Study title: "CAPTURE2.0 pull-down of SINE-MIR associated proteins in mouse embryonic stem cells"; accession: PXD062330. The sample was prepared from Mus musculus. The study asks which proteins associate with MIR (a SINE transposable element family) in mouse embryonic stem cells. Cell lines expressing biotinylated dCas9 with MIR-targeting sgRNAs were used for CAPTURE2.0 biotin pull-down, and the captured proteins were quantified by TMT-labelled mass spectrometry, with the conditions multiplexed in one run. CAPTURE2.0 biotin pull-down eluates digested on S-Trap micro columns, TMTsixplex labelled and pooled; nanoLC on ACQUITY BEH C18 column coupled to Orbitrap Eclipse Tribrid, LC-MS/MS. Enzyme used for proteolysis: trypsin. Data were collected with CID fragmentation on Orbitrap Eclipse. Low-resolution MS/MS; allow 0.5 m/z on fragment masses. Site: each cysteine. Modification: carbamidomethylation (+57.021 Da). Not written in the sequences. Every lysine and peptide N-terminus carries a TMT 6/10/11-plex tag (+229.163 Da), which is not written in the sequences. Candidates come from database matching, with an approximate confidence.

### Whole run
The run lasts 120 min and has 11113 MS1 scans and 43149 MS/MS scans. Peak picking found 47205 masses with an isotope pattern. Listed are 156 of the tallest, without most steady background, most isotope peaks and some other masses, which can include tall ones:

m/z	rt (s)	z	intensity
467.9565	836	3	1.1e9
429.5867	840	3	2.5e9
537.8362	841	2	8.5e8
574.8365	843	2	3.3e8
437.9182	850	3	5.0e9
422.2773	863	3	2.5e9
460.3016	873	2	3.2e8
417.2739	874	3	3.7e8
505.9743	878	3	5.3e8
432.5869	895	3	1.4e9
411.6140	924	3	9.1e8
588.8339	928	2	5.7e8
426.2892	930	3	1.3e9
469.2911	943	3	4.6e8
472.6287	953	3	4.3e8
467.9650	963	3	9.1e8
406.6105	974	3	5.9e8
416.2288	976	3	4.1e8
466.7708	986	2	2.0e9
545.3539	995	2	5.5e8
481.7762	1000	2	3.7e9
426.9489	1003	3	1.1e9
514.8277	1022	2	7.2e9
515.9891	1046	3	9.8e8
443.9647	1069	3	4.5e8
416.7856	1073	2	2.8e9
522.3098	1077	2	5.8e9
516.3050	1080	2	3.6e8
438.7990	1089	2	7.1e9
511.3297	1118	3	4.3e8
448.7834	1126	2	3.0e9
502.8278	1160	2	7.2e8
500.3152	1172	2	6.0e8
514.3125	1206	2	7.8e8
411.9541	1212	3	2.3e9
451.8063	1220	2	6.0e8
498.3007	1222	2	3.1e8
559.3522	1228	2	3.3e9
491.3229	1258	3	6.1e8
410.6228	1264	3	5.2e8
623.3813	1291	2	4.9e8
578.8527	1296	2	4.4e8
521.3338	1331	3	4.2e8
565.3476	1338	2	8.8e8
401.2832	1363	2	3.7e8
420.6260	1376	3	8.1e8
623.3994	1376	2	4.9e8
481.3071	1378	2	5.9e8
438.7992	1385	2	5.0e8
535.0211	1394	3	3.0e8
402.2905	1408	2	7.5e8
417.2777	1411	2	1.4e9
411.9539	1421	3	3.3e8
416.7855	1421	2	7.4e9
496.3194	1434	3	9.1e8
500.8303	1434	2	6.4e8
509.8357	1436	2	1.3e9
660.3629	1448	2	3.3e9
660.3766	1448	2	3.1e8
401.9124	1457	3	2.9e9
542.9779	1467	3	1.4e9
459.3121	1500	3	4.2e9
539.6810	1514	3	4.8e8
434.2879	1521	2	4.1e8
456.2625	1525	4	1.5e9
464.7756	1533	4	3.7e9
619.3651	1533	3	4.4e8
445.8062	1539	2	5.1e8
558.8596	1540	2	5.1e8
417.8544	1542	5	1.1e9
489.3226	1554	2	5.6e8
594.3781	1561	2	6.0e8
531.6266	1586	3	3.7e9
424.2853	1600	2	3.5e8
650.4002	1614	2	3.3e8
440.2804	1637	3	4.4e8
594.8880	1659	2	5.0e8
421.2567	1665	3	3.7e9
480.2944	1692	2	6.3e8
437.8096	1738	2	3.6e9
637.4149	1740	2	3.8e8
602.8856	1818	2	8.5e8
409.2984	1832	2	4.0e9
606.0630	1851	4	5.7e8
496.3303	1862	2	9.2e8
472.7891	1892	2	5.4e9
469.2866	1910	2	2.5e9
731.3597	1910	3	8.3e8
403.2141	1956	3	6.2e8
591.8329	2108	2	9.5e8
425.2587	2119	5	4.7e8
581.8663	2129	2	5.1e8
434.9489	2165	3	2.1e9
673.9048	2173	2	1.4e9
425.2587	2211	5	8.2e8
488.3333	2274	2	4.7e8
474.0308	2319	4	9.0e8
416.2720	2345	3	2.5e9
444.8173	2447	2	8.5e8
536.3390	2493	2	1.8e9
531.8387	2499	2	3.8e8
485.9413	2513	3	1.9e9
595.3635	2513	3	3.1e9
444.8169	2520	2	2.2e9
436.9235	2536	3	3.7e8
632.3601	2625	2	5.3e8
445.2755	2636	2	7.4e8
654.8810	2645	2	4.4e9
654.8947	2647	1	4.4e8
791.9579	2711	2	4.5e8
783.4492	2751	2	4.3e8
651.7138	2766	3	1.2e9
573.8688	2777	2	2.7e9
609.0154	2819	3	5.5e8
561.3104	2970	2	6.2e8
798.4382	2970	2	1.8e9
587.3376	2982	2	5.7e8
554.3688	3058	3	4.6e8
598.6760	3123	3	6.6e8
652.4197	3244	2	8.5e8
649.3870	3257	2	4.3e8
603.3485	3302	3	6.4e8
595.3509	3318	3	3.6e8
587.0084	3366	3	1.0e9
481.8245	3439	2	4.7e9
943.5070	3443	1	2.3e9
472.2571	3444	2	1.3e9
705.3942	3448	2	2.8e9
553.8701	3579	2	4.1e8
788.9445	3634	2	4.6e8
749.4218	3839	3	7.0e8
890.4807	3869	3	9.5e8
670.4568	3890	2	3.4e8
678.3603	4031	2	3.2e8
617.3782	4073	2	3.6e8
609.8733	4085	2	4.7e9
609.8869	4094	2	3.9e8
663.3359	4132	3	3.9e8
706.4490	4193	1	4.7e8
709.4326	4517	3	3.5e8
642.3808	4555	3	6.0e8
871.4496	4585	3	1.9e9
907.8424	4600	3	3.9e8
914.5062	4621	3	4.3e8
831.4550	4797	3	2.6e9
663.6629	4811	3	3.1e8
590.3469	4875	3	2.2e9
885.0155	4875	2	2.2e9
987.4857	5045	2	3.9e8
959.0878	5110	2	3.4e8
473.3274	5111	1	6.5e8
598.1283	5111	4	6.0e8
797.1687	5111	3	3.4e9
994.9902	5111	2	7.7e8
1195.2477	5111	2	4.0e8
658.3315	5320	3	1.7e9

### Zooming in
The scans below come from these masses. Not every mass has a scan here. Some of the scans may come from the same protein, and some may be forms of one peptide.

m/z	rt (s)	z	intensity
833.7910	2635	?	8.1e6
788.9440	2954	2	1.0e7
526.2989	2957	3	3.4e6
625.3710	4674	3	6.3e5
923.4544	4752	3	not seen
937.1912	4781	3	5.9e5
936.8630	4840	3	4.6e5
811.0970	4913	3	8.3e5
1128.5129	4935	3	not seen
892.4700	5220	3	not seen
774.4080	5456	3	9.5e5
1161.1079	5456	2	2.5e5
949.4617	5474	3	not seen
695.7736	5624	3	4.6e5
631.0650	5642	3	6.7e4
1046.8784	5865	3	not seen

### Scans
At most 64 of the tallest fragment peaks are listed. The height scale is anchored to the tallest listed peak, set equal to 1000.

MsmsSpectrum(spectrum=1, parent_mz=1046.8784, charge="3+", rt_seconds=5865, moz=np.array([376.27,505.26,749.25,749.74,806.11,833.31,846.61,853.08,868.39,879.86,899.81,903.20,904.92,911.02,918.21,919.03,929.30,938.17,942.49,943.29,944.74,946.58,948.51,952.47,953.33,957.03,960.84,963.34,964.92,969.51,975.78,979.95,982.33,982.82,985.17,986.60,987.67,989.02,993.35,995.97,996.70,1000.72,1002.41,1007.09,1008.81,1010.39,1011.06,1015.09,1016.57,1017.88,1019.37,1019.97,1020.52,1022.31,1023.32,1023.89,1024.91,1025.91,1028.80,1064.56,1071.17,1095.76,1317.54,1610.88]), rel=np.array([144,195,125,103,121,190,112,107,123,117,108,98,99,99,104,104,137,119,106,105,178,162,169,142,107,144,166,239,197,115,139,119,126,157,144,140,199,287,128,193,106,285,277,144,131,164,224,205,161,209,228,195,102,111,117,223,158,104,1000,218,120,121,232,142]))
Putative IDs:
  DPSLVVTGEALDALFDVFADGEAAEK as its M+1 isotope: low, 60%
From: HEAT repeat-containing protein 3 (Heatr3, Q8BQM4), if the peptide is right
Peak annotations: 376.27: y(1); 505.26: y(2); 749.25: b(13)(2+); 806.11: b(14)(2+); 833.31: y(6); 948.51: y(7); 986.60: b(17)(2+); 1002.41: y(8)-NH3; 1019.37: y(8); 1095.76: b(19)(2+); 1610.88: b(14)

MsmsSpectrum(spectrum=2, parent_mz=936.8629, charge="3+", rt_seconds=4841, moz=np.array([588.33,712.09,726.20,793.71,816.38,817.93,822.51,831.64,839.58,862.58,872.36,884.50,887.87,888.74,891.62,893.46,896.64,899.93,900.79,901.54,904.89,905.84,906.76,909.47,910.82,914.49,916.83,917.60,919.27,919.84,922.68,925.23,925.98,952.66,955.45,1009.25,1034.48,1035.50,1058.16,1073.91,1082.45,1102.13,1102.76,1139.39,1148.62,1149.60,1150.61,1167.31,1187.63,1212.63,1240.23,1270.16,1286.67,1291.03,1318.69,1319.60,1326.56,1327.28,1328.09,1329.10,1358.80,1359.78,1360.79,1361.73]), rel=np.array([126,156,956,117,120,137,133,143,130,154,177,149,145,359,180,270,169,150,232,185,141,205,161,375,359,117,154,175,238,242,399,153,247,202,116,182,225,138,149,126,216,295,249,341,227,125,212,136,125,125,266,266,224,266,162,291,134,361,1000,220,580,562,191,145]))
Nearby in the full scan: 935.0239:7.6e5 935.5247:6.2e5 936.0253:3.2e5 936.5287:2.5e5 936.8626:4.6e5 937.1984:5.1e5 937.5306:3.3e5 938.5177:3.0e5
Putative IDs:
  TFEGNLTTKPINGAIFIFNPR: very high, 98%
From: Pre-mRNA-processing-splicing factor 8 (Prpf8, Q99PV0)
Peak annotations: 726.20: b(9)(2+); 891.62: b(6); 909.47: y(14)(2+); 916.83: b(13)(2+); 1034.48: y(9); 1035.50: y(9)+i; 1082.45: b(16)(2+); 1148.62: y(10); 1149.60: y(10)+i; 1358.80: y(12); 1359.78: y(12)+i

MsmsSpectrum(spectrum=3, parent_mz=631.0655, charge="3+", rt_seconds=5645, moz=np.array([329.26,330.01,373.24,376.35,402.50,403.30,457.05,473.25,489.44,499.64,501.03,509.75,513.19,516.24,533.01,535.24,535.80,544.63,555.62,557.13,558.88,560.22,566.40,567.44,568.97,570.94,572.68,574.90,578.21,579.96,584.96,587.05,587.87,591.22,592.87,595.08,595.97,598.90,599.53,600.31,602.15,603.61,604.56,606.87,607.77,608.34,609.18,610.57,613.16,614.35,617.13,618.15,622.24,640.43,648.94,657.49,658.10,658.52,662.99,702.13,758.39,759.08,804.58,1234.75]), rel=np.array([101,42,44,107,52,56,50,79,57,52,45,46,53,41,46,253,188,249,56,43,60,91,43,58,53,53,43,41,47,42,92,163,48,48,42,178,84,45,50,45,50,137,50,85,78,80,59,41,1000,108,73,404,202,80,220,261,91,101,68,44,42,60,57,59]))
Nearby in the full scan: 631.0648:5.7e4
Putative IDs:
  FLAQILTAFPALK: high, 90%
From: Gem (Nuclear organelle) associated protein 4 (Gemin4, Q6P6L6)
Peak annotations: 329.26: y(4)(2+); 376.35: y(1); 489.44: y(2); 544.63: b(8)(2+); 560.22: y(3); 602.15: y(9)(2+); 618.15: b(9)(2+); 640.43: y(4)-NH3; 657.49: y(4); 804.58: y(5); 1234.75: b(9)

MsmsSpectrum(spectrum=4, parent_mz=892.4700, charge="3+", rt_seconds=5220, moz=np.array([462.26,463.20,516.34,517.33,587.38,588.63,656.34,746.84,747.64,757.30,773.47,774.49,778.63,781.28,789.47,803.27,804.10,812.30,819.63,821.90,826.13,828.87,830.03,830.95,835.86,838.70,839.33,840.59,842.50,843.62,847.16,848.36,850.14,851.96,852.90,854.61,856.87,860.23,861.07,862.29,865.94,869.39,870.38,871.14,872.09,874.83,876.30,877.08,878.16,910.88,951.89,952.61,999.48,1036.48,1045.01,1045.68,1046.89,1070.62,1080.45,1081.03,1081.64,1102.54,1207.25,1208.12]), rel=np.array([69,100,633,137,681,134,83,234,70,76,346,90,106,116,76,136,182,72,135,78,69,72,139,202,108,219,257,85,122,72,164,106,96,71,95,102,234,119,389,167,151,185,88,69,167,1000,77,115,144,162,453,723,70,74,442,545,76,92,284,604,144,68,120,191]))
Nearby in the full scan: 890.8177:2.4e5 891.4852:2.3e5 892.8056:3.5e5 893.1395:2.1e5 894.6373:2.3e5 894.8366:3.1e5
Putative IDs:
  DTPLYTDNTANGIALLWAPRPF: high, 90%
From: Pre-mRNA-processing-splicing factor 8 (Prpf8, Q99PV0)
Peak annotations: 516.34: y(4); 517.33: y(4)+i; 587.38: y(5); 656.34: b(4); 746.84: b(12)(2+); 773.47: y(6); 774.49: y(6)+i; 819.63: b(5); 830.03: b(14)-H2O(2+); 839.33: b(14)(2+); 951.89: b(16)(2+); 999.48: y(8); 1045.01: b(17)(2+); 1070.62: y(9); 1081.03: b(18)(2+); 1207.25: b(20)(2+)

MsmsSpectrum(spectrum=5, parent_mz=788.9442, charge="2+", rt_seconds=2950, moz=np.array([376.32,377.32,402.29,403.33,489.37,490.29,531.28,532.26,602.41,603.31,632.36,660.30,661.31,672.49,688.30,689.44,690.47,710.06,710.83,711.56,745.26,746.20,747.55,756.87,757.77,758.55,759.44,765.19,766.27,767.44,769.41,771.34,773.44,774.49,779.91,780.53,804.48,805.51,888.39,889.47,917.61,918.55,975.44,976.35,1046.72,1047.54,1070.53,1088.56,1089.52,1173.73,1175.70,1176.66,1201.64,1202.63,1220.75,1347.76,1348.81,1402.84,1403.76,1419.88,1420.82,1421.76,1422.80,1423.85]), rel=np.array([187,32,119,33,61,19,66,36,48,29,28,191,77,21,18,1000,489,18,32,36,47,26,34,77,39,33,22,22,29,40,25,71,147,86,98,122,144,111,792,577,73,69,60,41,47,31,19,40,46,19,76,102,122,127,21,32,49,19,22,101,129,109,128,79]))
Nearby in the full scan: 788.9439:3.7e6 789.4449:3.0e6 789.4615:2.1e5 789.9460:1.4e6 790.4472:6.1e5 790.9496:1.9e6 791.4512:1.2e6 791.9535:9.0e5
Putative IDs:
  GDEELDSLIK: very high, 99%
From: Histone H2A.Z (H2az1, P0C0S6) (or a close relative)
Peak annotations: 376.32: y(1); 377.32: y(1)+i; 402.29: b(2); 403.33: b(2)+i; 489.37: y(2); 490.29: y(2)+i; 531.28: b(3); 602.41: y(3); 632.36: a(4); 660.30: b(4); 661.31: b(4)+i; 672.49: y(4)-NH3; 689.44: y(4); 690.47: y(4)+i; 773.44: b(5); 774.49: b(5)+i; 779.91: precursor-H2O(2+); 804.48: y(5); 888.39: b(6); 889.47: b(6)+i; 917.61: y(6); 975.44: b(7); 976.35: b(7)+i; 1046.72: y(7); 1047.54: y(7)+i; 1070.53: b(8)-H2O; 1088.56: b(8); 1175.70: y(8); 1201.64: b(9)

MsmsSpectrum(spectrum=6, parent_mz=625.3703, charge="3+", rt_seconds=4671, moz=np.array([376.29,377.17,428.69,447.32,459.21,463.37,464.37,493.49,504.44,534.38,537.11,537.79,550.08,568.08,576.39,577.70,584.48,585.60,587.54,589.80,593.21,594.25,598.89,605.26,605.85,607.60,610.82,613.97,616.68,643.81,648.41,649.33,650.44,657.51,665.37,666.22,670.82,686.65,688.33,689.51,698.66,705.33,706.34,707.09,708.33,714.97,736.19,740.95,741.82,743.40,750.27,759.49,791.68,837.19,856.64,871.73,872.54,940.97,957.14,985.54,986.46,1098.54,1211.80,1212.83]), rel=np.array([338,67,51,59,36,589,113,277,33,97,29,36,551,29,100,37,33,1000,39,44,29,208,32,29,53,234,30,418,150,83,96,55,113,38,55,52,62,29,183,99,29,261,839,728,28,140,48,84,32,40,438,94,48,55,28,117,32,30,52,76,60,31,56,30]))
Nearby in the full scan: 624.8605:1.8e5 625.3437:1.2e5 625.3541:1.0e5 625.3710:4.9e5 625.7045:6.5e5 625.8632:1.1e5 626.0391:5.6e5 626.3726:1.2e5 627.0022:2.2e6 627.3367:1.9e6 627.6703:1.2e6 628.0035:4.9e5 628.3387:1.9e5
Putative IDs:
  LTAEVLELAGNASK: very high, 99%
From: Histone H2A.Z (H2az1, P0C0S6) (or a close relative)
Peak annotations: 376.29: y(1); 377.17: y(1)+i; 463.37: y(2); 464.37: y(2)+i; 493.49: b(7)(2+); 534.38: y(3); 550.08: b(8)(2+); 576.39: b(9)-H2O(2+); 585.60: b(9)(2+); 613.97: b(10)(2+); 648.41: y(4); 688.33: y(5)-NH3; 689.51: y(5)-NH3+i; 705.33: y(5); 706.34: b(12)(2+); 740.95: b(13)-H2O(2+); 743.40: b(5); 750.27: b(13)(2+); 759.49: y(6)-NH3; 856.64: b(6); 985.54: b(7); 986.46: b(7)+i

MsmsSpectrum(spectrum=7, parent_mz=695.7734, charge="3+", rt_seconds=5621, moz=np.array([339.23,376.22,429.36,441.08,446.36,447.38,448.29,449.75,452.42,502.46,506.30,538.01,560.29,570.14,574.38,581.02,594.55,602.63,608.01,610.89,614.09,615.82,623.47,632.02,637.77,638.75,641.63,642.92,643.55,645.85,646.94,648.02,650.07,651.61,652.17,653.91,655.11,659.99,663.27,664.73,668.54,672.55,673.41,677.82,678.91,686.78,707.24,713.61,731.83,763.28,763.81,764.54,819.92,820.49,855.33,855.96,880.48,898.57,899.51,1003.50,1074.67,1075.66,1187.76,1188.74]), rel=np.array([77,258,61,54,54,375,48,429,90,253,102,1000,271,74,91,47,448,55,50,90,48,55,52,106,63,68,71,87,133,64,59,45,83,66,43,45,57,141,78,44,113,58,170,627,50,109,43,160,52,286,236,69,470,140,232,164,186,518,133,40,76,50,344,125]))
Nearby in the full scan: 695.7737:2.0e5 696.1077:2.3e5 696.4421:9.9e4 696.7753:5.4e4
Putative IDs:
  ITELFAVALPQLLAK: very high, 99%
From: Cohesin subunit SA-2 (Stag2, O35638)
Peak annotations: 376.22: y(1); 429.36: y(2)-H2O; 447.38: y(2); 448.29: y(2)+i; 449.75: y(6)(2+); 502.46: b(7)(2+); 506.30: y(7)(2+); 538.01: b(8)(2+); 560.29: y(3); 594.55: b(9)(2+); 642.92: b(10)(2+); 668.54: b(4)-H2O; 673.41: y(4); 763.28: b(12)(2+); 819.92: b(13)(2+); 855.33: b(14)(2+); 880.48: y(6)-H2O; 898.57: y(6); 899.51: y(6)+i; 1003.50: b(7); 1074.67: b(8); 1075.66: b(8)+i; 1187.76: b(9); 1188.74: b(9)+i

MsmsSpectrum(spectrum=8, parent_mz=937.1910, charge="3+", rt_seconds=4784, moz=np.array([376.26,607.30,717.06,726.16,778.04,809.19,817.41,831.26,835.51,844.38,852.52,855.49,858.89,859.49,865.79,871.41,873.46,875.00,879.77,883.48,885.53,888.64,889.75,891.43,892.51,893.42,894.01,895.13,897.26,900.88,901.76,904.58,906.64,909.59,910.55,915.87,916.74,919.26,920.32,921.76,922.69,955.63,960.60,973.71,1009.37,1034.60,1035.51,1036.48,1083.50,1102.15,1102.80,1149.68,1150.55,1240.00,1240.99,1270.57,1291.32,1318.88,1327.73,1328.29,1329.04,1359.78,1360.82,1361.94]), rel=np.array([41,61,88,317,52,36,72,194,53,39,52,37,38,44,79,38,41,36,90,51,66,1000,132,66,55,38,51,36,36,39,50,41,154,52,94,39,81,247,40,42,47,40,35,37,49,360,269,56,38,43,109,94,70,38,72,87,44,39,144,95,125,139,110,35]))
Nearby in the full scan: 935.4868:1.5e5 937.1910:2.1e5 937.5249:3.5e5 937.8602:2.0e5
Relative to scan 2, the neutral mass is about 0.98 Da heavier. The peaks in common include that scan's b(6), b(9)(2+), y(9) and y(14)(2+).
Putative IDs:
  TFEGNLTTKPIN[Deamidated]GAIFIFNPR: very high, 98%
From: Pre-mRNA-processing-splicing factor 8 (Prpf8, Q99PV0)
Peak annotations: 607.30: b(3); 717.06: b(9)-H2O(2+); 726.16: b(9)(2+); 831.26: b(11)(2+); 873.46: b(6)-H2O; 879.77: b(12)-H2O(2+); 888.64: b(12)(2+); 891.43: b(6); 906.64: y(7); 909.59: y(14)(2+); 1034.60: y(9); 1035.51: y(9)+i; 1102.15: y(18)(2+); 1149.68: y(10); 1150.55: y(10)+i; 1359.78: y(12); 1360.82: y(12)+i

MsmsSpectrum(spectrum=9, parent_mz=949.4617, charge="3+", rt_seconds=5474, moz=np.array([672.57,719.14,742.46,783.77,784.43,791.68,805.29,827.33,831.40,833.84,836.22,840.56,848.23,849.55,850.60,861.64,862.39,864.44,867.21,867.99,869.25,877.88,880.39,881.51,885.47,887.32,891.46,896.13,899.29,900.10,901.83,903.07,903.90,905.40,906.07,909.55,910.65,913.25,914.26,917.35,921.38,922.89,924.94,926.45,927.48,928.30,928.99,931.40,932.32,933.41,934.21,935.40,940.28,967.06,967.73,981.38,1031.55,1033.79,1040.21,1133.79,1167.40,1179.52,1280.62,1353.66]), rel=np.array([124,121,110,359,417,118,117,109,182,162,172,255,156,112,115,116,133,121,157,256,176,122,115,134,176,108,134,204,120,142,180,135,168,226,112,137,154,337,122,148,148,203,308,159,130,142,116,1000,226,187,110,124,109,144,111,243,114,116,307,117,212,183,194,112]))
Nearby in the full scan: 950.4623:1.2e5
Putative IDs:
  NPVESIANEAVNVLWNVCECSGR: high, 90%
From: HEAT repeat-containing protein 3 (Heatr3, Q8BQM4)
Peak annotations: 783.77: b(13)(2+); 840.56: b(14)(2+); 867.21: y(7); 981.38: y(8); 1040.21: b(17)(2+); 1167.40: y(9); 1280.62: y(10); 1353.66: b(11)

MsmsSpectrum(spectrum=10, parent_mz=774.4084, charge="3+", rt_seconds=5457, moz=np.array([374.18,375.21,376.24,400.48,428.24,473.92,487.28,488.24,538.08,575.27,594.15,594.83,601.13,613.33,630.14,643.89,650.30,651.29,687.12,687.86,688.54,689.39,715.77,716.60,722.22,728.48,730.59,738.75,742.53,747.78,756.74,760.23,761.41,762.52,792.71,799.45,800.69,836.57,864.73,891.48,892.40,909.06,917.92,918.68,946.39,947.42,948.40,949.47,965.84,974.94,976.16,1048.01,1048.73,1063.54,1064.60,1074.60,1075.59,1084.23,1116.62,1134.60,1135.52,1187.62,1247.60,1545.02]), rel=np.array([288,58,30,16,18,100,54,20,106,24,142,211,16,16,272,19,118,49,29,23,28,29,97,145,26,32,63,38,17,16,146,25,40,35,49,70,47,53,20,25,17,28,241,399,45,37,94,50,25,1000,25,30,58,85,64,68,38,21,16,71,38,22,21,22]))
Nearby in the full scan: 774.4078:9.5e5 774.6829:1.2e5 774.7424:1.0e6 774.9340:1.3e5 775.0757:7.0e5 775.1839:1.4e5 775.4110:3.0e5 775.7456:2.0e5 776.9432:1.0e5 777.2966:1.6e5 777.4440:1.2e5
Putative IDs:
  LGNVDAFQLADGLQYIFAH: very high, 99%
From: Pre-mRNA-processing-splicing factor 8 (Prpf8, Q99PV0)
Peak annotations: 374.18: y(3); 375.21: y(3)+i; 473.92: b(7)(2+); 487.28: y(4); 488.24: y(4)+i; 538.08: b(8)(2+); 594.83: b(9)(2+); 613.33: b(4); 630.14: b(10)(2+); 650.30: y(5); 651.29: y(5)+i; 688.54: y(12)(2+); 715.77: b(12)(2+); 728.48: b(5); 761.41: y(6)-NH3; 799.45: b(6); 836.57: b(14)(2+); 891.48: y(7); 892.40: y(7)+i; 909.06: b(15)-H2O(2+); 917.92: b(15)(2+); 946.39: b(7); 948.40: y(8); 949.47: y(8)+i; 974.94: b(16)(2+); 1048.01: b(17)(2+); 1063.54: y(9); 1064.60: y(9)+i; 1074.60: b(8); 1075.59: b(8)+i; 1134.60: y(10); 1135.52: y(10)+i; 1187.62: b(9); 1247.60: y(11)

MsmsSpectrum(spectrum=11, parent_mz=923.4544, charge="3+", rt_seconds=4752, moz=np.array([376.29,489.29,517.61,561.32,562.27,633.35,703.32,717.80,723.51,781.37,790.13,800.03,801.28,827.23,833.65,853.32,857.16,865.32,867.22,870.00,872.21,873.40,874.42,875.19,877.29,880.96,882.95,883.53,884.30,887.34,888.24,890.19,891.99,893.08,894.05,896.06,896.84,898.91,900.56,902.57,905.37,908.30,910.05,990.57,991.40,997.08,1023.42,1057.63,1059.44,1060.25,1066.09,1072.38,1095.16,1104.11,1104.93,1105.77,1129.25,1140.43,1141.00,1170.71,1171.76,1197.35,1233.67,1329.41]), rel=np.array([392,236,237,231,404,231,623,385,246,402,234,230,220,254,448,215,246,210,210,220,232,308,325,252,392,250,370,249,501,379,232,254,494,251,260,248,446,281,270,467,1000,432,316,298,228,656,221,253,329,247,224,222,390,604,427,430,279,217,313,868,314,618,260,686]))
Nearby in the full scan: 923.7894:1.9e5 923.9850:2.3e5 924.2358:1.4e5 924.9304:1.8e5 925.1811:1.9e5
Putative IDs:
  VVEGMQLALPEESSSSDSMWLSR as its M+1 isotope: moderate, 65%
From: Cohesin subunit SA-2 (Stag2, O35638), if the peptide is right
Peak annotations: 561.32: y(4); 873.40: b(6); 894.05: b(15)(2+); 1057.63: b(8); 1095.16: b(19)-H2O(2+); 1104.11: b(19)(2+); 1105.77: y(20)(2+); 1170.71: b(9) or y(21)(2+); 1197.35: b(20)(2+)

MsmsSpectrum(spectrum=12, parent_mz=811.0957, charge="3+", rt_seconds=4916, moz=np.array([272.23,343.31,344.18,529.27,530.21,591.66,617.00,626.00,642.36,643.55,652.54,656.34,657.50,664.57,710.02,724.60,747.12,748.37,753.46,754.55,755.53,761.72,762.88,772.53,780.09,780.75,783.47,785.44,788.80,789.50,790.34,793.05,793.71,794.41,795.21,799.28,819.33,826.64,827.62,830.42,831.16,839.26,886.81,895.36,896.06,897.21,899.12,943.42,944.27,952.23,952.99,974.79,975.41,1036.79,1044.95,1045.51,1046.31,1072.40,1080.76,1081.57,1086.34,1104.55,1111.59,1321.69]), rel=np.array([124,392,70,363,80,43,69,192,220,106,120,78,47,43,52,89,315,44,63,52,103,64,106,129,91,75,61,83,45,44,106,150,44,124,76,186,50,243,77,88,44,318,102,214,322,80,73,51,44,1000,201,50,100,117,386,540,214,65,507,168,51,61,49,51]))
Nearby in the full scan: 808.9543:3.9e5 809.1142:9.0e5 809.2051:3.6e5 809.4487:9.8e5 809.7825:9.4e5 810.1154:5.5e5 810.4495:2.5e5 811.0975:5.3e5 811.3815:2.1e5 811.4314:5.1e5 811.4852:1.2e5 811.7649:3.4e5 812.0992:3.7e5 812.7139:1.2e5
Against scan 4, this peptide measures about 244.12 Da lighter. Shared peaks include that scan's b(4), b(5), b(12)(2+), b(14)(2+), b(16)(2+) and b(18)(2+). Shifted by that mass: that scan's y(4) to 272.23 (y(2) here), y(5) to 343.31 (y(3) here), y(6) to 529.27 (y(4) here), y(8) to 755.53 (y(6) here), y(9) to 826.64 (y(7) here).
Putative IDs:
  DTPLYTDNTANGIALLWAPR: very high, 99%
From: Pre-mRNA-processing-splicing factor 8 (Prpf8, Q99PV0)
Peak annotations: 272.23: y(2); 343.31: y(3); 529.27: y(4); 530.21: y(4)+i; 591.66: y(11)(2+); 626.00: b(9)(2+); 642.36: y(5); 643.55: y(5)+i; 652.54: b(10)-H2O(2+); 656.34: b(4); 747.12: b(12)(2+); 755.53: y(6); 794.41: b(13)-H2O(2+); 819.33: b(5); 826.64: y(7); 827.62: y(7)+i; 839.26: b(14)(2+); 886.81: b(15)-H2O(2+); 895.36: b(15)(2+); 952.23: b(16)(2+); 1045.51: b(17)(2+); 1080.76: b(18)(2+); 1321.69: b(10)

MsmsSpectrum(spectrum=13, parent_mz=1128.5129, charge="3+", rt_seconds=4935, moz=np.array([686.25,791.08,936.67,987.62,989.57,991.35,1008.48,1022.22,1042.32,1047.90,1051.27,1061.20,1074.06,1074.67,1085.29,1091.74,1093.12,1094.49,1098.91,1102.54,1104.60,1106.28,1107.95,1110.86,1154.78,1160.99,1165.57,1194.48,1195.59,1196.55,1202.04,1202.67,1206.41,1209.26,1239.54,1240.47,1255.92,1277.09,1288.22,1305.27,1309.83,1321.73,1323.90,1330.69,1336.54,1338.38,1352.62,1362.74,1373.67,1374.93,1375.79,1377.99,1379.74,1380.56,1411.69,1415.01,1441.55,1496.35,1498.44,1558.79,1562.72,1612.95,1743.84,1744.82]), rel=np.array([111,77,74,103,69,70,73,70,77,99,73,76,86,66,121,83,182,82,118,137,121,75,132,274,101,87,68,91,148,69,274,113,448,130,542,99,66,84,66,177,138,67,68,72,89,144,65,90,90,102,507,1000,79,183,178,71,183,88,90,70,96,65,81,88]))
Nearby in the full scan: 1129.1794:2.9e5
Putative IDs:
  WCQGINNLQDVWETSEGECNVMLESR: high, 90%
From: Pre-mRNA-processing-splicing factor 8 (Prpf8, Q99PV0)
Peak annotations: 686.25: b(3)-H2O; 987.62: b(14)(2+); 991.35: y(8)-NH3; 1008.48: y(8); 1022.22: b(15)-H2O(2+); 1085.29: y(18)(2+); 1102.54: b(7); 1194.48: y(10); 1255.92: y(21)(2+); 1374.93: b(21)(2+); 1743.84: b(12); 1744.82: b(12)+i

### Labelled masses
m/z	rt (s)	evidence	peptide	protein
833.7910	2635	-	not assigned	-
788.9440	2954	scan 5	GDEELDSLIK	H2az1 (or a close relative)
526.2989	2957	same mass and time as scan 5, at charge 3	GDEELDSLIK	H2az1 (or a close relative)
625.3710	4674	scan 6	LTAEVLELAGNASK	H2az1 (or a close relative)
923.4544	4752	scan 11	VVEGMQLALPEESSSSDSMWLSR as its M+1 isotope (uncertain)	Stag2, if the peptide is right
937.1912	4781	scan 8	TFEGNLTTKPIN[Deamidated]GAIFIFNPR	Prpf8
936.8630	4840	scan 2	TFEGNLTTKPINGAIFIFNPR	Prpf8
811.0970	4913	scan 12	DTPLYTDNTANGIALLWAPR	Prpf8
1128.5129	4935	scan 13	WCQGINNLQDVWETSEGECNVMLESR	Prpf8
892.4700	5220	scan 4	DTPLYTDNTANGIALLWAPRPF	Prpf8
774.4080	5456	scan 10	LGNVDAFQLADGLQYIFAH	Prpf8
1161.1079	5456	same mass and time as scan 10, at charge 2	LGNVDAFQLADGLQYIFAH	Prpf8
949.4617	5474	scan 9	NPVESIANEAVNVLWNVCECSGR	Heatr3
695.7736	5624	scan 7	ITELFAVALPQLLAK	Stag2
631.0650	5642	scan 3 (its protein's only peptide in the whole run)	FLAQILTAFPALK	Gemin4 (rests on one peptide)
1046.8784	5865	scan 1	DPSLVVTGEALDALFDVFADGEAAEK as its M+1 isotope (uncertain)	Heatr3, if the peptide is right

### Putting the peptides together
- Scans 2, 4, 8, 10, 12 and 13: 5 peptides of Pre-mRNA-processing-splicing factor 8 (Prpf8, Q99PV0). These scans cover residues 390-411, 566-584, 955-980 and 1793-1813 of its 2335 residues.
- Scans 5 and 6: 2 peptides of Histone H2A.Z (H2az1, P0C0S6). These scans cover residues 62-75 and 93-102 of its 128 residues. Each could also come from a close relative.